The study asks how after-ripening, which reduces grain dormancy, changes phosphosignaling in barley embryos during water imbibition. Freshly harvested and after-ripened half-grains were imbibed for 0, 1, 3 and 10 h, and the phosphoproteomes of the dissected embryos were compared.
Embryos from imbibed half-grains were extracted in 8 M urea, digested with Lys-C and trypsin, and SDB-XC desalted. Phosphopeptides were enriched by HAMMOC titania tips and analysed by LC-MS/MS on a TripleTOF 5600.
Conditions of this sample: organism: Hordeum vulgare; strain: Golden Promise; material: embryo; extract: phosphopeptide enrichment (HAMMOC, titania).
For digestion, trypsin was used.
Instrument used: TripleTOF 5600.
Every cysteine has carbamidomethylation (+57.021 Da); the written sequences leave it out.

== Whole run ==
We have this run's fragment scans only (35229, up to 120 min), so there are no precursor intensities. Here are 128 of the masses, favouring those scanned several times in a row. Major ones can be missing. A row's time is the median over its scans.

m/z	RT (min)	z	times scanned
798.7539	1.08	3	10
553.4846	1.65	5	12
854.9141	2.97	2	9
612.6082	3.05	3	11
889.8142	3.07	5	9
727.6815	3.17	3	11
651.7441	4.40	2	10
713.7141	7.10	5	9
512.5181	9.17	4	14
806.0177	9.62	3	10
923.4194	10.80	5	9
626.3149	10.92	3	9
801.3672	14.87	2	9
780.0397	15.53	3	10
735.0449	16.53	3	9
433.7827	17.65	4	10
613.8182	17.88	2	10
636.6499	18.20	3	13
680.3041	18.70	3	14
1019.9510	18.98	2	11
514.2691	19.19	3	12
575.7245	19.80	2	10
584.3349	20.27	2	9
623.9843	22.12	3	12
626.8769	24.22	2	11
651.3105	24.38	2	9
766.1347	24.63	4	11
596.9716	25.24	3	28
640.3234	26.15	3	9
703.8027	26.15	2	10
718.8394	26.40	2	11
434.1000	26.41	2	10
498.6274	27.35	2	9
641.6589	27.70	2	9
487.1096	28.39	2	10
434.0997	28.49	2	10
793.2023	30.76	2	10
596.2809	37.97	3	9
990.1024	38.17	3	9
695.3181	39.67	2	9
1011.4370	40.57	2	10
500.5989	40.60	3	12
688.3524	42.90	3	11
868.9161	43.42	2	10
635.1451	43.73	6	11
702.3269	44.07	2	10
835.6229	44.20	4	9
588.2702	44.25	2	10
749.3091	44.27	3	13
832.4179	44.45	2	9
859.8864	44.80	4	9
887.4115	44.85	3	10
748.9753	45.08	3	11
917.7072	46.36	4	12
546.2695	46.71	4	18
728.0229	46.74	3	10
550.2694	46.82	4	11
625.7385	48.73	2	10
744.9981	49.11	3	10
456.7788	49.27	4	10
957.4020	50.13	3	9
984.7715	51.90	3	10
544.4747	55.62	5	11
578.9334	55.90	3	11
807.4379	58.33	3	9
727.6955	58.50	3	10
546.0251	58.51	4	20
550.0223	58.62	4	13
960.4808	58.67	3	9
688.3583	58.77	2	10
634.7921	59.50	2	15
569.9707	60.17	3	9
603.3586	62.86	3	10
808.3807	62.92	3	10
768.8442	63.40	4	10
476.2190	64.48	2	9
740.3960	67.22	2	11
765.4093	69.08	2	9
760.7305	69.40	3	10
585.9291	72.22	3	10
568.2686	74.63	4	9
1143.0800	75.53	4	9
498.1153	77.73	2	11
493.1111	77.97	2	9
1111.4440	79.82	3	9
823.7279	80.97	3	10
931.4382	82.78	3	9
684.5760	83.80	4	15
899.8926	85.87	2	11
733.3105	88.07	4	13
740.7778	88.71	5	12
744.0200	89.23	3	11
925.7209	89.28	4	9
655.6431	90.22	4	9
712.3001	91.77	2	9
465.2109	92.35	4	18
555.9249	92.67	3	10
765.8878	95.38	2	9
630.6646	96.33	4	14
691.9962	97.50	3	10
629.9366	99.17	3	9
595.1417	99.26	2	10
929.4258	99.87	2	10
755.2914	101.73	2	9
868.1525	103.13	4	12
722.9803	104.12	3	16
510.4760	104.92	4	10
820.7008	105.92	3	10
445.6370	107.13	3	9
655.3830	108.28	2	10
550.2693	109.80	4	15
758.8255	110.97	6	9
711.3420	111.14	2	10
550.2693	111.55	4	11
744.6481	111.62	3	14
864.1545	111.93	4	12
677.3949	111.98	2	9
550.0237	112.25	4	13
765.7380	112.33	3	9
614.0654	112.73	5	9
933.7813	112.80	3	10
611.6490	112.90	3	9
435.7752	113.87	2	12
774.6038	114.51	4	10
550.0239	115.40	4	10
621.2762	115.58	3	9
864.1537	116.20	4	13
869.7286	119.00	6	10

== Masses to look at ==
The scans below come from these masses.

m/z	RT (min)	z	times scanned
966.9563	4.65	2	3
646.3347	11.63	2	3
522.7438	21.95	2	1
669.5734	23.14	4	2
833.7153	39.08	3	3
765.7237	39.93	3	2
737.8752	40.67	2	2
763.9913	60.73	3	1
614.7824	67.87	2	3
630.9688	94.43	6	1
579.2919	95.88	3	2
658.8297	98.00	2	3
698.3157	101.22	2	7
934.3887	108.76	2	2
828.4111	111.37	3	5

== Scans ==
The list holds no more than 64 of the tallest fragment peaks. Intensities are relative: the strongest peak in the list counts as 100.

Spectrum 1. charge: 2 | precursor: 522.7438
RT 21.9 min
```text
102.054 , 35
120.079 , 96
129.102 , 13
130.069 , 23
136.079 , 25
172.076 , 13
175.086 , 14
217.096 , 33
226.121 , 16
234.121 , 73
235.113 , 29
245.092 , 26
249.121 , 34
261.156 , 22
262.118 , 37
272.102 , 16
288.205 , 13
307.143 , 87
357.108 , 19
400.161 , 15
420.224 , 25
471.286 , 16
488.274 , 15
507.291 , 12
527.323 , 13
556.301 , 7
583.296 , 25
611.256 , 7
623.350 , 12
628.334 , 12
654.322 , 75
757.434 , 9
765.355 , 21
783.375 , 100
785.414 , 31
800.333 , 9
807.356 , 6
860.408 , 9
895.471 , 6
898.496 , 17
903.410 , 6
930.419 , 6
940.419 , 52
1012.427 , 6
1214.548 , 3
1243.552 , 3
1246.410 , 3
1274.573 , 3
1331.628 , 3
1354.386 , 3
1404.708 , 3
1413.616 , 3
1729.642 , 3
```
Ranking:
1) NFEAYICK	near certain
Fragment ions:
```text
102.054 , 35 <imm. E>
120.079 , 96 <imm. F>
129.102 , 13 <y1-H2O>
130.069 , 23 <none>
136.079 , 25 <none>
172.076 , 13 <none>
175.086 , 14 <none>
217.096 , 33 <none>
226.121 , 16 <none>
234.121 , 73 <a2>
235.113 , 29 <none>
245.092 , 26 <b2-NH3>
249.121 , 34 <none>
261.156 , 22 <none>
262.118 , 37 <b2>
272.102 , 16 <none>
288.205 , 13 <none>
307.143 , 87 <y2>
357.108 , 19 <none>
400.161 , 15 <none>
420.224 , 25 <y3>
471.286 , 16 <none>
488.274 , 15 <none>
507.291 , 12 <none>
527.323 , 13 <none>
556.301 , 7 <none>
583.296 , 25 <y4>
611.256 , 7 <none>
623.350 , 12 <none>
628.334 , 12 <none>
654.322 , 75 <y5>
757.434 , 9 <none>
765.355 , 21 <y6-H2O>
783.375 , 100 <y6>
785.414 , 31 <none>
800.333 , 9 <none>
807.356 , 6 <none>
860.408 , 9 <none>
895.471 , 6 <none>
898.496 , 17 <none>
903.410 , 6 <none>
930.419 , 6 <none>
940.419 , 52 <none>
1012.427 , 6 <none>
1214.548 , 3 <none>
1243.552 , 3 <none>
1246.410 , 3 <none>
1274.573 , 3 <none>
1331.628 , 3 <none>
1354.386 , 3 <none>
1404.708 , 3 <none>
1413.616 , 3 <none>
1729.642 , 3 <none>
```

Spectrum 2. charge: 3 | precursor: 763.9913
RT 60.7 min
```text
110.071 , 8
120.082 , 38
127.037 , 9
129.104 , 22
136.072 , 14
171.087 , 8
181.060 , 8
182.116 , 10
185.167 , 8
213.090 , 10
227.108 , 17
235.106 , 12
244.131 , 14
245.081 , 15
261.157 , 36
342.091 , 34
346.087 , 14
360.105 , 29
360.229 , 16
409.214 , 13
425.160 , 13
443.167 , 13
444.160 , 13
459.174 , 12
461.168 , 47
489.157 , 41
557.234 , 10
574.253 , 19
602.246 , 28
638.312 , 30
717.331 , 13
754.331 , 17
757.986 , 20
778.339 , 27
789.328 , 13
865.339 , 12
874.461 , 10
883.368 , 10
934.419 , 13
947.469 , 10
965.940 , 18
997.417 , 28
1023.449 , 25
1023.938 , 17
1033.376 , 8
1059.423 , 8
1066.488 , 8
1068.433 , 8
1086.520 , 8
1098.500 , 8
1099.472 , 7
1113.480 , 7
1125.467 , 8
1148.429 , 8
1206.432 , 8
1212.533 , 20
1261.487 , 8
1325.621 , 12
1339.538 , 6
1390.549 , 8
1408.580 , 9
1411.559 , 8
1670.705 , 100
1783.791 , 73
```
Ranking:
1) EDDFLDDDLSKDEDDYVNK	near certain
Fragment ions:
```text
110.071 , 8 <none>
120.082 , 38 <imm. F>
127.037 , 9 <none>
129.104 , 22 <y1-H2O>
136.072 , 14 <none>
171.087 , 8 <none>
181.060 , 8 <none>
182.116 , 10 <none>
185.167 , 8 <none>
213.090 , 10 <none>
227.108 , 17 <none>
235.106 , 12 <none>
244.131 , 14 <y2-NH3>
245.081 , 15 <b2>
261.157 , 36 <y2>
342.091 , 34 <b3-H2O>
346.087 , 14 <internal DDD>
360.105 , 29 <b3>
360.229 , 16 <y3>
409.214 , 13 <none>
425.160 , 13 <none>
443.167 , 13 <none>
444.160 , 13 <none>
459.174 , 12 <internal LDDD>
461.168 , 47 <none>
489.157 , 41 <b4-H2O>
557.234 , 10 <none>
574.253 , 19 <none>
602.246 , 28 <b5-H2O>
638.312 , 30 <y5>
717.331 , 13 <none>
754.331 , 17 <none>
757.986 , 20 <p-H2O+++>
778.339 , 27 <y13++>
789.328 , 13 <none>
865.339 , 12 <none>
874.461 , 10 <none>
883.368 , 10 <none>
934.419 , 13 <none>
947.469 , 10 <none>
965.940 , 18 <y16++>
997.417 , 28 <y8>
1023.449 , 25 <y17++>
1023.938 , 17 <none>
1033.376 , 8 <none>
1059.423 , 8 <none>
1066.488 , 8 <none>
1068.433 , 8 <none>
1086.520 , 8 <none>
1098.500 , 8 <none>
1099.472 , 7 <none>
1113.480 , 7 <none>
1125.467 , 8 <none>
1148.429 , 8 <none>
1206.432 , 8 <none>
1212.533 , 20 <y10>
1261.487 , 8 <none>
1325.621 , 12 <y11>
1339.538 , 6 <none>
1390.549 , 8 <b12-H2O>
1408.580 , 9 <b12>
1411.559 , 8 <none>
1670.705 , 100 <y14>
1783.791 , 73 <y15>
```

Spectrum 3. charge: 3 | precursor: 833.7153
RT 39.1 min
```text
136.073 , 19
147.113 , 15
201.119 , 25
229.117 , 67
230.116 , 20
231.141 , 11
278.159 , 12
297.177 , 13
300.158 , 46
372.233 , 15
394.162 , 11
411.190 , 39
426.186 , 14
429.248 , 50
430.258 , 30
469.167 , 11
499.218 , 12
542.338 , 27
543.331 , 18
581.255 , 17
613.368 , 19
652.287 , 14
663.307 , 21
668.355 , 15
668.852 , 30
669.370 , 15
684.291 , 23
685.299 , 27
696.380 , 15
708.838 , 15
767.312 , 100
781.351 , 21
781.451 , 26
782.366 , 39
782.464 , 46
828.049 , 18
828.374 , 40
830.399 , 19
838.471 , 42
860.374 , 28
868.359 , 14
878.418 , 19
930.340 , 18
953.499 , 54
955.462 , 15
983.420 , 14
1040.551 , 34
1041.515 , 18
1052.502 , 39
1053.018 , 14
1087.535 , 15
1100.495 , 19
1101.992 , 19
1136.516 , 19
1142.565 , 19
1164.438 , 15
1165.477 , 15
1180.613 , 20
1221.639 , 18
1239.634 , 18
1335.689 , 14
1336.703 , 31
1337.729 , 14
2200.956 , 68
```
Ranking:
1) DLAPPTDASDT[+79.9663]PPTSDGPAALGGPAK	toss-up
2) DLAPPTDAS[+79.9663]DTPPTSDGPAALGGPAK	long shot
3) DLAPPT[+79.9663]DASDTPPTSDGPAALGGPAK	long shot
Fragment ions for the first candidate:
```text
136.073 , 19 <none>
147.113 , 15 <y1>
201.119 , 25 <none>
229.117 , 67 <b2>
230.116 , 20 <none>
231.141 , 11 <none>
278.159 , 12 <none>
297.177 , 13 <none>
300.158 , 46 <b3>
372.233 , 15 <none>
394.162 , 11 <none>
411.190 , 39 <internal PPTD>
426.186 , 14 <none>
429.248 , 50 <y5>
430.258 , 30 <none>
469.167 , 11 <none>
499.218 , 12 <none>
542.338 , 27 <y6>
543.331 , 18 <none>
581.255 , 17 <none>
613.368 , 19 <y7>
652.287 , 14 <none>
663.307 , 21 <none>
668.355 , 15 <y15++>
668.852 , 30 <none>
669.370 , 15 <none>
684.291 , 23 <none>
685.299 , 27 <none>
696.380 , 15 <none>
708.838 , 15 <none>
767.312 , 100 <none>
781.351 , 21 <none>
781.451 , 26 <y9>
782.366 , 39 <none>
782.464 , 46 <none>
828.049 , 18 <p-NH3+++>
828.374 , 40 <none>
830.399 , 19 <none>
838.471 , 42 <y10>
860.374 , 28 <none>
868.359 , 14 <none>
878.418 , 19 <none>
930.340 , 18 <none>
953.499 , 54 <y11>
955.462 , 15 <none>
983.420 , 14 <b10>
1040.551 , 34 <y12>
1041.515 , 18 <none>
1052.502 , 39 <none>
1053.018 , 14 <none>
1087.535 , 15 <none>
1100.495 , 19 <y23++>
1101.992 , 19 <none>
1136.516 , 19 <none>
1142.565 , 19 <none>
1164.438 , 15 <b11>
1165.477 , 15 <none>
1180.613 , 20 <none>
1221.639 , 18 <none>
1239.634 , 18 <none>
1335.689 , 14 <y15>
1336.703 , 31 <none>
1337.729 , 14 <none>
2200.956 , 68 <none>
```

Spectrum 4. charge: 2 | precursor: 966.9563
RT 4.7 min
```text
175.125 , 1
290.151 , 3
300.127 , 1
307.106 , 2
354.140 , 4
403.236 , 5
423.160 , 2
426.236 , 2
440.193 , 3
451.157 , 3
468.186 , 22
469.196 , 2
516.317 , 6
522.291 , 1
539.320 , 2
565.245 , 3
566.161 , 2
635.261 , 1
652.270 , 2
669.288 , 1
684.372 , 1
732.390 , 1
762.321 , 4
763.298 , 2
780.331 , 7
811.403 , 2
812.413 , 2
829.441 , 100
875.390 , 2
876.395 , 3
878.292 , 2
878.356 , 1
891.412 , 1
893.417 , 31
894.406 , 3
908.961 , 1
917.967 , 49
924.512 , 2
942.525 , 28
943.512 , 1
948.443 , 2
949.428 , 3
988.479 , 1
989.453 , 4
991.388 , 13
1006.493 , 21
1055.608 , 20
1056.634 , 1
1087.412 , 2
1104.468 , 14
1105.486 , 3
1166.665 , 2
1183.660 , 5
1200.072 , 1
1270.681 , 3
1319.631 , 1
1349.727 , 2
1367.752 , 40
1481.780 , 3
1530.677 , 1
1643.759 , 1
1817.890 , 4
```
Ranking:
1) [+42.0106]-S[+79.9663]QNNPSQLLPSELIDR	near certain
Fragment ions:
```text
175.125 , 1 <none>
290.151 , 3 <y2>
300.127 , 1 <none>
307.106 , 2 <none>
354.140 , 4 <b3-H3PO4>
403.236 , 5 <y3>
423.160 , 2 <none>
426.236 , 2 <internal PSQL>
440.193 , 3 <none>
451.157 , 3 <none>
468.186 , 22 <b4-H3PO4>
469.196 , 2 <none>
516.317 , 6 <y4>
522.291 , 1 <none>
539.320 , 2 <internal PSQLL>
565.245 , 3 <b5-H3PO4>
566.161 , 2 <b4>
635.261 , 1 <none>
652.270 , 2 <b6-H3PO4>
669.288 , 1 <none>
684.372 , 1 <y12++>
732.390 , 1 <y6>
762.321 , 4 <none>
763.298 , 2 <none>
780.331 , 7 <b7-H3PO4>
811.403 , 2 <none>
812.413 , 2 <y7-NH3>
829.441 , 100 <y7>
875.390 , 2 <none>
876.395 , 3 <none>
878.292 , 2 <b7>
878.356 , 1 <none>
891.412 , 1 <none>
893.417 , 31 <b8-H3PO4>
894.406 , 3 <none>
908.961 , 1 <none>
917.967 , 49 <p-H3PO4++>
924.512 , 2 <y8-H2O>
942.525 , 28 <y8>
943.512 , 1 <none>
948.443 , 2 <none>
949.428 , 3 <none>
988.479 , 1 <none>
989.453 , 4 <none>
991.388 , 13 <b8>
1006.493 , 21 <b9-H3PO4>
1055.608 , 20 <y9>
1056.634 , 1 <none>
1087.412 , 2 <none>
1104.468 , 14 <b9>
1105.486 , 3 <none>
1166.665 , 2 <none>
1183.660 , 5 <y10>
1200.072 , 1 <none>
1270.681 , 3 <y11>
1319.631 , 1 <b12-H3PO4>
1349.727 , 2 <y12-H2O>
1367.752 , 40 <y12>
1481.780 , 3 <y13>
1530.677 , 1 <b13>
1643.759 , 1 <b14>
1817.890 , 4 <none>
```

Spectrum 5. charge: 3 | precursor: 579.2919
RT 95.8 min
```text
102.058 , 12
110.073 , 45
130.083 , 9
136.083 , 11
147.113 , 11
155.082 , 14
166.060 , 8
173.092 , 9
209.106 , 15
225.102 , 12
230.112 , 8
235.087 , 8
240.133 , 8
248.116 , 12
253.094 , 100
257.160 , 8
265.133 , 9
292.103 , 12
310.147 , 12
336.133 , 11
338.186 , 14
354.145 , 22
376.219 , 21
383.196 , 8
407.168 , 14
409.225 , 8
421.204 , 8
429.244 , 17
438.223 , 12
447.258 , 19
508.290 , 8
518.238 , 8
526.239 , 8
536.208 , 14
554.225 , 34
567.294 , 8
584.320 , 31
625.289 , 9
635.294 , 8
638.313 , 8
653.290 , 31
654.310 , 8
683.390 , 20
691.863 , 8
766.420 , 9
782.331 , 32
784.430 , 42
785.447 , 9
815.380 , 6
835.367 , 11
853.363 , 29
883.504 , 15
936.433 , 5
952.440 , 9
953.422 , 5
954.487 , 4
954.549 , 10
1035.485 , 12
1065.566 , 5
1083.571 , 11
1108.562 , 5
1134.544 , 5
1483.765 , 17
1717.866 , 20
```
Ranking:
1) DHTAEVEAVTVHATQK	near certain
Fragment ions:
```text
102.058 , 12 <none>
110.073 , 45 <imm. H>
130.083 , 9 <none>
136.083 , 11 <none>
147.113 , 11 <y1>
155.082 , 14 <internal TA-H2O>
166.060 , 8 <none>
173.092 , 9 <internal TA>
209.106 , 15 <internal HA>
225.102 , 12 <a2>
230.112 , 8 <internal TQ>
235.087 , 8 <b2-H2O>
240.133 , 8 <none>
248.116 , 12 <none>
253.094 , 100 <b2>
257.160 , 8 <y2-H2O>
265.133 , 9 <none>
292.103 , 12 <none>
310.147 , 12 <none>
336.133 , 11 <b3-H2O>
338.186 , 14 <internal TVH>
354.145 , 22 <b3>
376.219 , 21 <y3>
383.196 , 8 <none>
407.168 , 14 <b4-H2O>
409.225 , 8 <none>
421.204 , 8 <none>
429.244 , 17 <y4-H2O>
438.223 , 12 <none>
447.258 , 19 <y4>
508.290 , 8 <none>
518.238 , 8 <b10-H2O++>
526.239 , 8 <none>
536.208 , 14 <b5-H2O>
554.225 , 34 <b5>
567.294 , 8 <y5-NH3>
584.320 , 31 <y5>
625.289 , 9 <none>
635.294 , 8 <none>
638.313 , 8 <none>
653.290 , 31 <b6>
654.310 , 8 <none>
683.390 , 20 <y6>
691.863 , 8 <y13++>
766.420 , 9 <y7-H2O>
782.331 , 32 <b7>
784.430 , 42 <y7>
785.447 , 9 <none>
815.380 , 6 <none>
835.367 , 11 <b8-H2O>
853.363 , 29 <b8>
883.504 , 15 <y8>
936.433 , 5 <none>
952.440 , 9 <b9>
953.422 , 5 <none>
954.487 , 4 <none>
954.549 , 10 <y9>
1035.485 , 12 <b10-H2O>
1065.566 , 5 <y10-H2O>
1083.571 , 11 <y10>
1108.562 , 5 <none>
1134.544 , 5 <b11-H2O>
1483.765 , 17 <y14>
1717.866 , 20 <none>
```

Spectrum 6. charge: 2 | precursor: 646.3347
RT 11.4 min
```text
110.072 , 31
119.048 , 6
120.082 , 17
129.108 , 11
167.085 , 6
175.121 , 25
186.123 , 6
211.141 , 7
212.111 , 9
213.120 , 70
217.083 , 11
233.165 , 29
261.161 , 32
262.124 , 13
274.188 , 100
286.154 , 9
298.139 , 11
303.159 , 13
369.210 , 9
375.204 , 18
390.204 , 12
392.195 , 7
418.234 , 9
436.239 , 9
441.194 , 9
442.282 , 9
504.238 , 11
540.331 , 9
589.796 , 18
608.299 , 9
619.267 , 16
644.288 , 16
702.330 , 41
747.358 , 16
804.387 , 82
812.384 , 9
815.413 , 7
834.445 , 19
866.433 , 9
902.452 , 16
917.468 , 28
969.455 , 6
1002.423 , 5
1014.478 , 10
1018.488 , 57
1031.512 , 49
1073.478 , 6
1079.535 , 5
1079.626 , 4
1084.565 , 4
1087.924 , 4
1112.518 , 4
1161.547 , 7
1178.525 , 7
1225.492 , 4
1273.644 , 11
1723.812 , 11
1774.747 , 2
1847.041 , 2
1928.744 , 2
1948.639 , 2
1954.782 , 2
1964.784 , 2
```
Ranking:
1) LFNLGKDDDVR	near certain
Fragment ions:
```text
110.072 , 31 <none>
119.048 , 6 <none>
120.082 , 17 <imm. F>
129.108 , 11 <none>
167.085 , 6 <none>
175.121 , 25 <y1>
186.123 , 6 <internal GK>
211.141 , 7 <none>
212.111 , 9 <none>
213.120 , 70 <none>
217.083 , 11 <none>
233.165 , 29 <a2>
261.161 , 32 <b2>
262.124 , 13 <none>
274.188 , 100 <y2>
286.154 , 9 <none>
298.139 , 11 <none>
303.159 , 13 <none>
369.210 , 9 <none>
375.204 , 18 <b3>
390.204 , 12 <none>
392.195 , 7 <none>
418.234 , 9 <none>
436.239 , 9 <none>
441.194 , 9 <none>
442.282 , 9 <none>
504.238 , 11 <y4>
540.331 , 9 <none>
589.796 , 18 <y10++>
608.299 , 9 <none>
619.267 , 16 <y5>
644.288 , 16 <none>
702.330 , 41 <none>
747.358 , 16 <y6>
804.387 , 82 <y7>
812.384 , 9 <none>
815.413 , 7 <none>
834.445 , 19 <none>
866.433 , 9 <none>
902.452 , 16 <none>
917.468 , 28 <y8>
969.455 , 6 <none>
1002.423 , 5 <none>
1014.478 , 10 <y9-NH3>
1018.488 , 57 <b9>
1031.512 , 49 <y9>
1073.478 , 6 <none>
1079.535 , 5 <none>
1079.626 , 4 <none>
1084.565 , 4 <none>
1087.924 , 4 <none>
1112.518 , 4 <none>
1161.547 , 7 <y10-NH3>
1178.525 , 7 <none>
1225.492 , 4 <none>
1273.644 , 11 <none>
1723.812 , 11 <none>
1774.747 , 2 <none>
1847.041 , 2 <none>
1928.744 , 2 <none>
1948.639 , 2 <none>
1954.782 , 2 <none>
1964.784 , 2 <none>
```

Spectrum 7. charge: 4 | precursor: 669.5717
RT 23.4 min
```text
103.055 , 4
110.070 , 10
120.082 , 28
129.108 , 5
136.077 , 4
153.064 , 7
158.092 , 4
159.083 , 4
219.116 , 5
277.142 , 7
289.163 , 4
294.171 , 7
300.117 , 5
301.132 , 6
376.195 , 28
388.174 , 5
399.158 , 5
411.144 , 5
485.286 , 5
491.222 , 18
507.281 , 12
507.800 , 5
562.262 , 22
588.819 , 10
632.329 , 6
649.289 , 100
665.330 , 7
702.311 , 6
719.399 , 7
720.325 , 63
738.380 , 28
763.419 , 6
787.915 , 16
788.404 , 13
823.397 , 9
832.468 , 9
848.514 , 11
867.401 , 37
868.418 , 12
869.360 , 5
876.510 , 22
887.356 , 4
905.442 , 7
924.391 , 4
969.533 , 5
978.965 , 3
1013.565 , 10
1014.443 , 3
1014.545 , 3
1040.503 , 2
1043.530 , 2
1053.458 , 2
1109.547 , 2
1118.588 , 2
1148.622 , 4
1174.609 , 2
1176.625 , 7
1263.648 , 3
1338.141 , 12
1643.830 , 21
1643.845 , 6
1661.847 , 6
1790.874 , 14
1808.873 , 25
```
Ranking:
1) HRGPITTIHYSPDVSM[+15.9949]FASADSNR	near certain
Fragment ions:
```text
103.055 , 4 <none>
110.070 , 10 <imm. H>
120.082 , 28 <imm. F>
129.108 , 5 <none>
136.077 , 4 <imm. Y>
153.064 , 7 <none>
158.092 , 4 <y1-NH3>
159.083 , 4 <none>
219.116 , 5 <none>
277.142 , 7 <b2-NH3>
289.163 , 4 <y2>
294.171 , 7 <b2>
300.117 , 5 <internal SPD>
301.132 , 6 <internal HY>
376.195 , 28 <y3>
388.174 , 5 <none>
399.158 , 5 <none>
411.144 , 5 <none>
485.286 , 5 <none>
491.222 , 18 <y4>
507.281 , 12 <b9++>
507.800 , 5 <none>
562.262 , 22 <y5>
588.819 , 10 <b10++>
632.329 , 6 <b11++>
649.289 , 100 <y6>
665.330 , 7 <none>
702.311 , 6 <y7-H2O>
719.399 , 7 <none>
720.325 , 63 <y7>
738.380 , 28 <b13++>
763.419 , 6 <b7>
787.915 , 16 <b14++>
788.404 , 13 <none>
823.397 , 9 <none>
832.468 , 9 <none>
848.514 , 11 <a8>
867.401 , 37 <y8>
868.418 , 12 <none>
869.360 , 5 <none>
876.510 , 22 <b8>
887.356 , 4 <none>
905.442 , 7 <none>
924.391 , 4 <none>
969.533 , 5 <none>
978.965 , 3 <none>
1013.565 , 10 <b9>
1014.443 , 3 <y9>
1014.545 , 3 <none>
1040.503 , 2 <none>
1043.530 , 2 <none>
1053.458 , 2 <none>
1109.547 , 2 <none>
1118.588 , 2 <none>
1148.622 , 4 <none>
1174.609 , 2 <none>
1176.625 , 7 <b10>
1263.648 , 3 <b11>
1338.141 , 12 <p++>
1643.830 , 21 <b15-H2O>
1643.845 , 6 <none>
1661.847 , 6 <b15>
1790.874 , 14 <b16-H2O>
1808.873 , 25 <b16>
```

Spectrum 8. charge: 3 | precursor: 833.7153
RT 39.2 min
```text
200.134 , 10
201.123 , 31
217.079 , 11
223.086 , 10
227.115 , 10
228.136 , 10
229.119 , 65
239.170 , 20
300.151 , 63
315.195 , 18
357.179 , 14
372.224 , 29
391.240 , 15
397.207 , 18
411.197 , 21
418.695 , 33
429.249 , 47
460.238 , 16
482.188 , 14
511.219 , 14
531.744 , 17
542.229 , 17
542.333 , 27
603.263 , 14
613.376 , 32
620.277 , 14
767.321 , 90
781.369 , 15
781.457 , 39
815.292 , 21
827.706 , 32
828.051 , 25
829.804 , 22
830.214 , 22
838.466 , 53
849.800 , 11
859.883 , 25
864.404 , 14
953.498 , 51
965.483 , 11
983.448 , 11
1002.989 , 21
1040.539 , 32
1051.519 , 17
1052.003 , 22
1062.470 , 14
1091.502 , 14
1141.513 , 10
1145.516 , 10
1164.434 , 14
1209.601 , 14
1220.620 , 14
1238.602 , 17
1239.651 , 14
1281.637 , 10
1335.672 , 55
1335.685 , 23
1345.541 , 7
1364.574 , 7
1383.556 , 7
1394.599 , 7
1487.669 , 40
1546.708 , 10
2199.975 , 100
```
Ranking:
1) DLAPPTDASDT[+79.9663]PPTSDGPAALGGPAK	likely
2) DLAPPTDAS[+79.9663]DTPPTSDGPAALGGPAK	long shot
Fragment ions for the first candidate:
```text
200.134 , 10 <none>
201.123 , 31 <a2>
217.079 , 11 <none>
223.086 , 10 <none>
227.115 , 10 <none>
228.136 , 10 <none>
229.119 , 65 <b2>
239.170 , 20 <none>
300.151 , 63 <b3>
315.195 , 18 <none>
357.179 , 14 <none>
372.224 , 29 <y4>
391.240 , 15 <none>
397.207 , 18 <b4>
411.197 , 21 <none>
418.695 , 33 <none>
429.249 , 47 <y5>
460.238 , 16 <none>
482.188 , 14 <none>
511.219 , 14 <none>
531.744 , 17 <none>
542.229 , 17 <none>
542.333 , 27 <y6>
603.263 , 14 <none>
613.376 , 32 <y7>
620.277 , 14 <none>
767.321 , 90 <none>
781.369 , 15 <b8>
781.457 , 39 <y9>
815.292 , 21 <none>
827.706 , 32 <p-H2O+++>
828.051 , 25 <p-NH3+++>
829.804 , 22 <none>
830.214 , 22 <none>
838.466 , 53 <y10>
849.800 , 11 <none>
859.883 , 25 <y18++>
864.404 , 14 <none>
953.498 , 51 <y11>
965.483 , 11 <none>
983.448 , 11 <b10>
1002.989 , 21 <y22-H3PO4++>
1040.539 , 32 <y12>
1051.519 , 17 <y23-H3PO4++>
1052.003 , 22 <none>
1062.470 , 14 <none>
1091.502 , 14 <y23-H2O++>
1141.513 , 10 <none>
1145.516 , 10 <none>
1164.434 , 14 <b11>
1209.601 , 14 <none>
1220.620 , 14 <y14-H2O>
1238.602 , 17 <none>
1239.651 , 14 <none>
1281.637 , 10 <none>
1335.672 , 55 <none>
1335.685 , 23 <y15>
1345.541 , 7 <none>
1364.574 , 7 <none>
1383.556 , 7 <none>
1394.599 , 7 <none>
1487.669 , 40 <none>
1546.708 , 10 <none>
2199.975 , 100 <y23>
```

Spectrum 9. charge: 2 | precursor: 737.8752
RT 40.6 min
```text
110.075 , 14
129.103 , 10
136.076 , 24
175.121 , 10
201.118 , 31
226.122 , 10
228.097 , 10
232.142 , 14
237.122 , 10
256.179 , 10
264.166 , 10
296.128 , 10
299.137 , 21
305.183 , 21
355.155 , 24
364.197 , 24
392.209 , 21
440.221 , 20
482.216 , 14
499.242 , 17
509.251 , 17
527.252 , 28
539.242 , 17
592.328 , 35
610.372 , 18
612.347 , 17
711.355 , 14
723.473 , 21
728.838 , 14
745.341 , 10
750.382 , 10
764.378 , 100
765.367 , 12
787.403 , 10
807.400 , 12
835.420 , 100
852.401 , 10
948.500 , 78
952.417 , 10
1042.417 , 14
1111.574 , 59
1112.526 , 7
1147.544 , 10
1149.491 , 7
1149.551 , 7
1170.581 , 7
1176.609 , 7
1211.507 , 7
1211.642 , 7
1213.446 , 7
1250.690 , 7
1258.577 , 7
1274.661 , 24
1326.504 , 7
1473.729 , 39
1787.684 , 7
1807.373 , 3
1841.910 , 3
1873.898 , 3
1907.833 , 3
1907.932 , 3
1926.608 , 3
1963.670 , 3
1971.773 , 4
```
Ranking:
1) SIYYIAGDSLSSAK	near certain
Fragment ions:
```text
110.075 , 14 <none>
129.103 , 10 <y1-H2O>
136.076 , 24 <imm. Y>
175.121 , 10 <none>
201.118 , 31 <none>
226.122 , 10 <none>
228.097 , 10 <none>
232.142 , 14 <none>
237.122 , 10 <none>
256.179 , 10 <none>
264.166 , 10 <none>
296.128 , 10 <none>
299.137 , 21 <none>
305.183 , 21 <y3>
355.155 , 24 <none>
364.197 , 24 <none>
392.209 , 21 <y4>
440.221 , 20 <internal IYY>
482.216 , 14 <none>
499.242 , 17 <none>
509.251 , 17 <none>
527.252 , 28 <b4>
539.242 , 17 <none>
592.328 , 35 <y6>
610.372 , 18 <none>
612.347 , 17 <none>
711.355 , 14 <none>
723.473 , 21 <none>
728.838 , 14 <none>
745.341 , 10 <none>
750.382 , 10 <b7-H2O>
764.378 , 100 <y8>
765.367 , 12 <none>
787.403 , 10 <none>
807.400 , 12 <none>
835.420 , 100 <y9>
852.401 , 10 <none>
948.500 , 78 <y10>
952.417 , 10 <none>
1042.417 , 14 <none>
1111.574 , 59 <y11>
1112.526 , 7 <none>
1147.544 , 10 <none>
1149.491 , 7 <none>
1149.551 , 7 <none>
1170.581 , 7 <b11>
1176.609 , 7 <none>
1211.507 , 7 <none>
1211.642 , 7 <none>
1213.446 , 7 <none>
1250.690 , 7 <none>
1258.577 , 7 <none>
1274.661 , 24 <none>
1326.504 , 7 <none>
1473.729 , 39 <none>
1787.684 , 7 <none>
1807.373 , 3 <none>
1841.910 , 3 <none>
1873.898 , 3 <none>
1907.833 , 3 <none>
1907.932 , 3 <none>
1926.608 , 3 <none>
1963.670 , 3 <none>
1971.773 , 4 <none>
```

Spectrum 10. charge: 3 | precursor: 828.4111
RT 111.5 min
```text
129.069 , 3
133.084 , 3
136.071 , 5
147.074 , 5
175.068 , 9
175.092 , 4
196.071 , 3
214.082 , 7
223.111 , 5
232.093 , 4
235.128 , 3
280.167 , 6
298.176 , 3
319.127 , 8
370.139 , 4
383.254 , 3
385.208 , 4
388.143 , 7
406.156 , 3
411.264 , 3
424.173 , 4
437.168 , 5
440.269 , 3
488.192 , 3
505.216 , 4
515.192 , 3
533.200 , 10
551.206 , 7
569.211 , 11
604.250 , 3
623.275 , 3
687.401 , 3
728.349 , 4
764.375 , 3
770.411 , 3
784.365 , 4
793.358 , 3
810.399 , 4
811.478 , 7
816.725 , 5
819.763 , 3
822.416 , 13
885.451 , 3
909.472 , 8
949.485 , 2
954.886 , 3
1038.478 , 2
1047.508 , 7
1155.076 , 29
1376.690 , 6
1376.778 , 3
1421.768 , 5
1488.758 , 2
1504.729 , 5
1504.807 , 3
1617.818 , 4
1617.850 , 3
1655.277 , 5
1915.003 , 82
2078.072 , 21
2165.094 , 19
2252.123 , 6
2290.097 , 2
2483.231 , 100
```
Ranking: no reliable match

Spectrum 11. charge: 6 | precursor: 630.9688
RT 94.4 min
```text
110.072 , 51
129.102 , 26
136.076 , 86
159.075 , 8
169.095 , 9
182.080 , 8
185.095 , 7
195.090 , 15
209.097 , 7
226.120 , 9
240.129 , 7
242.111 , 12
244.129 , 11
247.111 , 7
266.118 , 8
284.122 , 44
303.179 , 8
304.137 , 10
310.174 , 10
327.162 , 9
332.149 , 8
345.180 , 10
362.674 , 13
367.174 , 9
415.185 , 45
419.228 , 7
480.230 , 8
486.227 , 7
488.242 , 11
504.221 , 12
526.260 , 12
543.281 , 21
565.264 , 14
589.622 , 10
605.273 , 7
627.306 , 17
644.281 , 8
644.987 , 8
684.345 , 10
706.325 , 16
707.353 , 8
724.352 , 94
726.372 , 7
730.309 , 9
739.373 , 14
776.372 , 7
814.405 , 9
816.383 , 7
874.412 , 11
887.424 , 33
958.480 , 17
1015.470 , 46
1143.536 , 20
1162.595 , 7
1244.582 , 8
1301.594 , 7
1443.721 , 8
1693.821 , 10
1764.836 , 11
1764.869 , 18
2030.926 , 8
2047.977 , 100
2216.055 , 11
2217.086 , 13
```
Ranking:
1) HGTAHTGPHGHHRPAAAAPADPAYTGTGAGAYPTTDKY	near certain
Fragment ions:
```text
110.072 , 51 <imm. H>
129.102 , 26 <none>
136.076 , 86 <imm. Y>
159.075 , 8 <internal GT>
169.095 , 9 <none>
182.080 , 8 <y1>
185.095 , 7 <none>
195.090 , 15 <b2>
209.097 , 7 <none>
226.120 , 9 <none>
240.129 , 7 <none>
242.111 , 12 <none>
244.129 , 11 <internal DK>
247.111 , 7 <none>
266.118 , 8 <none>
284.122 , 44 <none>
303.179 , 8 <none>
304.137 , 10 <none>
310.174 , 10 <y2>
327.162 , 9 <none>
332.149 , 8 <internal HGH>
345.180 , 10 <internal TDK>
362.674 , 13 <y6++>
367.174 , 9 <b4>
415.185 , 45 <internal PTTD>
419.228 , 7 <none>
480.230 , 8 <none>
486.227 , 7 <b5-H2O>
488.242 , 11 <none>
504.221 , 12 <b5>
526.260 , 12 <y4>
543.281 , 21 <internal PTTDK>
565.264 , 14 <none>
589.622 , 10 <none>
605.273 , 7 <b6>
627.306 , 17 <y5>
644.281 , 8 <b7-H2O>
644.987 , 8 <b20+++>
684.345 , 10 <none>
706.325 , 16 <none>
707.353 , 8 <none>
724.352 , 94 <y6>
726.372 , 7 <none>
730.309 , 9 <none>
739.373 , 14 <b23+++>
776.372 , 7 <b15++>
814.405 , 9 <none>
816.383 , 7 <none>
874.412 , 11 <b18-NH3++>
887.424 , 33 <y7>
958.480 , 17 <b20-NH3++>
1015.470 , 46 <y9>
1143.536 , 20 <y11>
1162.595 , 7 <none>
1244.582 , 8 <y12>
1301.594 , 7 <y13>
1443.721 , 8 <none>
1693.821 , 10 <b17>
1764.836 , 11 <none>
1764.869 , 18 <b18>
2030.926 , 8 <b21-NH3>
2047.977 , 100 <b21>
2216.055 , 11 <b23>
2217.086 , 13 <none>
```

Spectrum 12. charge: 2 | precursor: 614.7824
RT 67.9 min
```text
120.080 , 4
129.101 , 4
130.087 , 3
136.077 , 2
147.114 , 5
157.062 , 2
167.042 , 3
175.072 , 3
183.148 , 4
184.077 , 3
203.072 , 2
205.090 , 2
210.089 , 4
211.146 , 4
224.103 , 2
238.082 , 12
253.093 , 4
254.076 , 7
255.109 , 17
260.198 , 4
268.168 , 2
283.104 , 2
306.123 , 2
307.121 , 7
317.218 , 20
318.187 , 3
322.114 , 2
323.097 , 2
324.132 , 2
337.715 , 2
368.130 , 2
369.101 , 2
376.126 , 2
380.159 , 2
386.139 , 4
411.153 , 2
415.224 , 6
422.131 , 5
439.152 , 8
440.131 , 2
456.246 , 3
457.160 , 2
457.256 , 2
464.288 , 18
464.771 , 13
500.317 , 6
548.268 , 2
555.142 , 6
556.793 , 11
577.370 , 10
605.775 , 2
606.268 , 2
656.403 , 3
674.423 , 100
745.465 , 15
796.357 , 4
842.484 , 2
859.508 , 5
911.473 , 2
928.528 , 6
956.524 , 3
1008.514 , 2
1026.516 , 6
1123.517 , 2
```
Ranking:
1) DSS[+79.9663]NAPLFGLK	near certain
Fragment ions:
```text
120.080 , 4 <imm. F>
129.101 , 4 <none>
130.087 , 3 <y1-NH3>
136.077 , 2 <none>
147.114 , 5 <y1>
157.062 , 2 <none>
167.042 , 3 <none>
175.072 , 3 <a2>
183.148 , 4 <internal PL-CO>
184.077 , 3 <none>
203.072 , 2 <none>
205.090 , 2 <none>
210.089 , 4 <none>
211.146 , 4 <internal PL>
224.103 , 2 <none>
238.082 , 12 <none>
253.093 , 4 <none>
254.076 , 7 <none>
255.109 , 17 <none>
260.198 , 4 <y2>
268.168 , 2 <none>
283.104 , 2 <none>
306.123 , 2 <none>
307.121 , 7 <none>
317.218 , 20 <y3>
318.187 , 3 <none>
322.114 , 2 <none>
323.097 , 2 <none>
324.132 , 2 <none>
337.715 , 2 <y6++>
368.130 , 2 <none>
369.101 , 2 <none>
376.126 , 2 <none>
380.159 , 2 <none>
386.139 , 4 <none>
411.153 , 2 <none>
415.224 , 6 <none>
422.131 , 5 <none>
439.152 , 8 <none>
440.131 , 2 <none>
456.246 , 3 <none>
457.160 , 2 <b5-H3PO4>
457.256 , 2 <none>
464.288 , 18 <y4>
464.771 , 13 <y9-H3PO4++>
500.317 , 6 <none>
548.268 , 2 <y10-H2O++>
555.142 , 6 <b5>
556.793 , 11 <none>
577.370 , 10 <y5>
605.775 , 2 <p-H2O++>
606.268 , 2 <p-NH3++>
656.403 , 3 <none>
674.423 , 100 <y6>
745.465 , 15 <y7>
796.357 , 4 <none>
842.484 , 2 <y8-NH3>
859.508 , 5 <y8>
911.473 , 2 <none>
928.528 , 6 <y9-H3PO4>
956.524 , 3 <none>
1008.514 , 2 <none>
1026.516 , 6 <y9>
1123.517 , 2 <none>
```

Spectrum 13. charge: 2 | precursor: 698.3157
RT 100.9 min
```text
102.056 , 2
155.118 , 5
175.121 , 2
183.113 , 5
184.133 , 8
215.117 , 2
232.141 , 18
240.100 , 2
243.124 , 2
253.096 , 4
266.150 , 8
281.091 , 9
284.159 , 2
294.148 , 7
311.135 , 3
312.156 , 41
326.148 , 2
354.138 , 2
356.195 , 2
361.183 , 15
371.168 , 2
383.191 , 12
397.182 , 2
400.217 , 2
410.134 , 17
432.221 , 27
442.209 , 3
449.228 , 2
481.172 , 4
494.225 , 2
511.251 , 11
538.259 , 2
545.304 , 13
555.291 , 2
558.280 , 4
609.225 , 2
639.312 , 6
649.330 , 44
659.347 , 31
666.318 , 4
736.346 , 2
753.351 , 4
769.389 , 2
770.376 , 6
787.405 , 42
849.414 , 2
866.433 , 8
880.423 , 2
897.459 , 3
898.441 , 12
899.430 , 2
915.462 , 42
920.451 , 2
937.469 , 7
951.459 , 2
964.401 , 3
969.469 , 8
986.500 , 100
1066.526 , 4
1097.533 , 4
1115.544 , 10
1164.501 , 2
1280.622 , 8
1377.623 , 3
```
Ranking:
1) S[+79.9663]LEAQQNLAEGR	near certain
Fragment ions:
```text
102.056 , 2 <imm. E>
155.118 , 5 <none>
175.121 , 2 <y1>
183.113 , 5 <b2-H3PO4>
184.133 , 8 <none>
215.117 , 2 <y2-NH3>
232.141 , 18 <y2>
240.100 , 2 <none>
243.124 , 2 <none>
253.096 , 4 <a2>
266.150 , 8 <none>
281.091 , 9 <b2>
284.159 , 2 <none>
294.148 , 7 <none>
311.135 , 3 <none>
312.156 , 41 <b3-H3PO4>
326.148 , 2 <none>
354.138 , 2 <none>
356.195 , 2 <internal QNL>
361.183 , 15 <y3>
371.168 , 2 <internal QQN>
383.191 , 12 <b4-H3PO4>
397.182 , 2 <none>
400.217 , 2 <none>
410.134 , 17 <b3>
432.221 , 27 <y4>
442.209 , 3 <none>
449.228 , 2 <y8-H2O++>
481.172 , 4 <b4>
494.225 , 2 <none>
511.251 , 11 <b5-H3PO4>
538.259 , 2 <none>
545.304 , 13 <y5>
555.291 , 2 <none>
558.280 , 4 <y10++>
609.225 , 2 <b5>
639.312 , 6 <b6-H3PO4>
649.330 , 44 <p-H3PO4++>
659.347 , 31 <y6>
666.318 , 4 <none>
736.346 , 2 <none>
753.351 , 4 <b7-H3PO4>
769.389 , 2 <y7-H2O>
770.376 , 6 <y7-NH3>
787.405 , 42 <y7>
849.414 , 2 <none>
866.433 , 8 <b8-H3PO4>
880.423 , 2 <none>
897.459 , 3 <y8-H2O>
898.441 , 12 <y8-NH3>
899.430 , 2 <none>
915.462 , 42 <y8>
920.451 , 2 <none>
937.469 , 7 <b9-H3PO4>
951.459 , 2 <none>
964.401 , 3 <b8>
969.469 , 8 <y9-NH3>
986.500 , 100 <y9>
1066.526 , 4 <b10-H3PO4>
1097.533 , 4 <y10-H2O>
1115.544 , 10 <y10>
1164.501 , 2 <b10>
1280.622 , 8 <none>
1377.623 , 3 <none>
```

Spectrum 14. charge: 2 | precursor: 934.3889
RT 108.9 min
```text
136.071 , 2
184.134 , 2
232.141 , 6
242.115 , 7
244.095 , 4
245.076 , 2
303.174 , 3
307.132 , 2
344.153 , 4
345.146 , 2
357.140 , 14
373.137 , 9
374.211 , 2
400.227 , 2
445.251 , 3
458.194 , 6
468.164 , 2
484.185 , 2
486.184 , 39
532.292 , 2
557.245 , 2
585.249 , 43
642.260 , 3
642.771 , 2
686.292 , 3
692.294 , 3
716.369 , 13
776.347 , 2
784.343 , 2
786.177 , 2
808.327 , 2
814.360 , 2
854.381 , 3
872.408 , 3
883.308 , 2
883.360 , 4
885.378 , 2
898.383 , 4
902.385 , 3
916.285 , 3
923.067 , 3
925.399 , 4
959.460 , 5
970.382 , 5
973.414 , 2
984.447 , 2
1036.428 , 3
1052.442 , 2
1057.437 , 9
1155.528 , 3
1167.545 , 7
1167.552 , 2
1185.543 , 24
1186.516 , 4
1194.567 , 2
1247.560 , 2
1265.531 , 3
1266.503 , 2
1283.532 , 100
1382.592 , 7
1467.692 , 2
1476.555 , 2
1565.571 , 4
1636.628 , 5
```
Ranking:
1) [+42.0106]-AQDEVPESSS[+79.9663]PSSAAAGR	near certain
Fragment ions:
```text
136.071 , 2 <none>
184.134 , 2 <none>
232.141 , 6 <y2>
242.115 , 7 <b2>
244.095 , 4 <internal QD>
245.076 , 2 <internal DE>
303.174 , 3 <y3>
307.132 , 2 <none>
344.153 , 4 <none>
345.146 , 2 <none>
357.140 , 14 <b3>
373.137 , 9 <internal QDE>
374.211 , 2 <y4>
400.227 , 2 <none>
445.251 , 3 <y5>
458.194 , 6 <none>
468.164 , 2 <b4-H2O>
484.185 , 2 <none>
486.184 , 39 <b4>
532.292 , 2 <y6>
557.245 , 2 <none>
585.249 , 43 <b5>
642.260 , 3 <y13++>
642.771 , 2 <none>
686.292 , 3 <none>
692.294 , 3 <none>
716.369 , 13 <y8>
776.347 , 2 <none>
784.343 , 2 <none>
786.177 , 2 <none>
808.327 , 2 <none>
814.360 , 2 <none>
854.381 , 3 <none>
872.408 , 3 <y10-H3PO4>
883.308 , 2 <none>
883.360 , 4 <y9>
885.378 , 2 <none>
898.383 , 4 <b8>
902.385 , 3 <none>
916.285 , 3 <none>
923.067 , 3 <none>
925.399 , 4 <p-H2O++>
959.460 , 5 <y11-H3PO4>
970.382 , 5 <y10>
973.414 , 2 <none>
984.447 , 2 <none>
1036.428 , 3 <none>
1052.442 , 2 <none>
1057.437 , 9 <y11>
1155.528 , 3 <none>
1167.545 , 7 <none>
1167.552 , 2 <none>
1185.543 , 24 <y13-H3PO4>
1186.516 , 4 <none>
1194.567 , 2 <none>
1247.560 , 2 <none>
1265.531 , 3 <y13-H2O>
1266.503 , 2 <y13-NH3>
1283.532 , 100 <y13>
1382.592 , 7 <y14>
1467.692 , 2 <none>
1476.555 , 2 <b14-H2O>
1565.571 , 4 <b15>
1636.628 , 5 <b16>
```

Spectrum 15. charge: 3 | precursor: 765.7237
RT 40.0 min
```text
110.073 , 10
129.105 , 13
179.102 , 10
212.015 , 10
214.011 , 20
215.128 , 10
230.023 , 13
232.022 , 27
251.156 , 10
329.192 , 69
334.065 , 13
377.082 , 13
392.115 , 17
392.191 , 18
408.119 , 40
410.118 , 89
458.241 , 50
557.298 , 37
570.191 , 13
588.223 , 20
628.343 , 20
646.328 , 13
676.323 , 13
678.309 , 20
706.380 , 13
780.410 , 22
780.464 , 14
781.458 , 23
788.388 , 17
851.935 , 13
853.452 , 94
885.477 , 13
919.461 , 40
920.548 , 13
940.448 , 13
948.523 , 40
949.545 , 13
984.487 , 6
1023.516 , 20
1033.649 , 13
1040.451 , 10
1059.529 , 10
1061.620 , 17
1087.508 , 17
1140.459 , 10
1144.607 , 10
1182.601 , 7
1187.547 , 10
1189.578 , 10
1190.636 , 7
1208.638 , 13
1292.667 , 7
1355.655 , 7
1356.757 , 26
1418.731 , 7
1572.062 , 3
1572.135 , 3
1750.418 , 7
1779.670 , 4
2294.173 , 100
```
Ranking:
1) GDRLPLGAPALM[+15.9949]M[+15.9949]SPQAVEPGR	very likely
Fragment ions:
```text
110.073 , 10 <none>
129.105 , 13 <none>
179.102 , 10 <none>
212.015 , 10 <none>
214.011 , 20 <none>
215.128 , 10 <none>
230.023 , 13 <none>
232.022 , 27 <none>
251.156 , 10 <none>
329.192 , 69 <y3>
334.065 , 13 <none>
377.082 , 13 <none>
392.115 , 17 <none>
392.191 , 18 <none>
408.119 , 40 <none>
410.118 , 89 <none>
458.241 , 50 <y4>
557.298 , 37 <y5>
570.191 , 13 <none>
588.223 , 20 <none>
628.343 , 20 <y6>
646.328 , 13 <none>
676.323 , 13 <none>
678.309 , 20 <none>
706.380 , 13 <none>
780.410 , 22 <none>
780.464 , 14 <none>
781.458 , 23 <none>
788.388 , 17 <none>
851.935 , 13 <none>
853.452 , 94 <y8>
885.477 , 13 <none>
919.461 , 40 <b18++>
920.548 , 13 <none>
940.448 , 13 <none>
948.523 , 40 <b10>
949.545 , 13 <none>
984.487 , 6 <none>
1023.516 , 20 <b20-H2O++>
1033.649 , 13 <none>
1040.451 , 10 <none>
1059.529 , 10 <none>
1061.620 , 17 <b11>
1087.508 , 17 <y10>
1140.459 , 10 <none>
1144.607 , 10 <none>
1182.601 , 7 <none>
1187.547 , 10 <none>
1189.578 , 10 <none>
1190.636 , 7 <b12-H2O>
1208.638 , 13 <b12>
1292.667 , 7 <none>
1355.655 , 7 <b13>
1356.757 , 26 <none>
1418.731 , 7 <none>
1572.062 , 3 <none>
1572.135 , 3 <none>
1750.418 , 7 <none>
1779.670 , 4 <none>
2294.173 , 100 <none>
```

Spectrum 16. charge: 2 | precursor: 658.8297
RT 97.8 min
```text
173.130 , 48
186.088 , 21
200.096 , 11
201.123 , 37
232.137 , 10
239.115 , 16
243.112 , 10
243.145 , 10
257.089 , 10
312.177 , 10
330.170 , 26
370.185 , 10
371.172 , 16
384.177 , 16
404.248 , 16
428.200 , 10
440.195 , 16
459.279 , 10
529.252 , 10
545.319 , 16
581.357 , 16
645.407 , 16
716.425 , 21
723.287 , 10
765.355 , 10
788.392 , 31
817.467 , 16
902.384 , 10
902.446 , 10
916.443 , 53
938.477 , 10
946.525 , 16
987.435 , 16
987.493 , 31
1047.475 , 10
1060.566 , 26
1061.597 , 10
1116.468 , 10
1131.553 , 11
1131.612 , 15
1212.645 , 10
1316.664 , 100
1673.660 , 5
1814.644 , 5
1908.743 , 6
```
Ranking:
1) SLEAQENLAEGR	toss-up
Fragment ions:
```text
173.130 , 48 <a2>
186.088 , 21 <none>
200.096 , 11 <none>
201.123 , 37 <b2>
232.137 , 10 <y2>
239.115 , 16 <none>
243.112 , 10 <none>
243.145 , 10 <none>
257.089 , 10 <none>
312.177 , 10 <none>
330.170 , 26 <b3>
370.185 , 10 <none>
371.172 , 16 <none>
384.177 , 16 <none>
404.248 , 16 <none>
428.200 , 10 <none>
440.195 , 16 <none>
459.279 , 10 <none>
529.252 , 10 <b5>
545.319 , 16 <none>
581.357 , 16 <none>
645.407 , 16 <none>
716.425 , 21 <none>
723.287 , 10 <none>
765.355 , 10 <none>
788.392 , 31 <y7>
817.467 , 16 <none>
902.384 , 10 <none>
902.446 , 10 <none>
916.443 , 53 <y8>
938.477 , 10 <none>
946.525 , 16 <none>
987.435 , 16 <none>
987.493 , 31 <y9>
1047.475 , 10 <none>
1060.566 , 26 <none>
1061.597 , 10 <none>
1116.468 , 10 <none>
1131.553 , 11 <none>
1131.612 , 15 <none>
1212.645 , 10 <none>
1316.664 , 100 <none>
1673.660 , 5 <none>
1814.644 , 5 <none>
1908.743 , 6 <none>
```

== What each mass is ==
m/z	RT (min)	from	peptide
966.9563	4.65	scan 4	[+42.0106]-S[+79.9663]QNNPSQLLPSELIDR
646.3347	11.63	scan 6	LFNLGKDDDVR
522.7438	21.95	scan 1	NFEAYICK
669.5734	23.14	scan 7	HRGPITTIHYSPDVSM[+15.9949]FASADSNR
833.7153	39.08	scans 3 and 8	DLAPPTDASDT[+79.9663]PPTSDGPAALGGPAK (site uncertain)
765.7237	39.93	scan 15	GDRLPLGAPALM[+15.9949]M[+15.9949]SPQAVEPGR
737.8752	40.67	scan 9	SIYYIAGDSLSSAK
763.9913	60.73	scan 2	EDDFLDDDLSKDEDDYVNK
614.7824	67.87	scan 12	DSS[+79.9663]NAPLFGLK
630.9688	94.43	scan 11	HGTAHTGPHGHHRPAAAAPADPAYTGTGAGAYPTTDKY
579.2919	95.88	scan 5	DHTAEVEAVTVHATQK
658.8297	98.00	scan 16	SLEAQENLAEGR (only a guess)
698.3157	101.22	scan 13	S[+79.9663]LEAQQNLAEGR
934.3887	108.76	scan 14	[+42.0106]-AQDEVPESSS[+79.9663]PSSAAAGR
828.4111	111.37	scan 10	unknown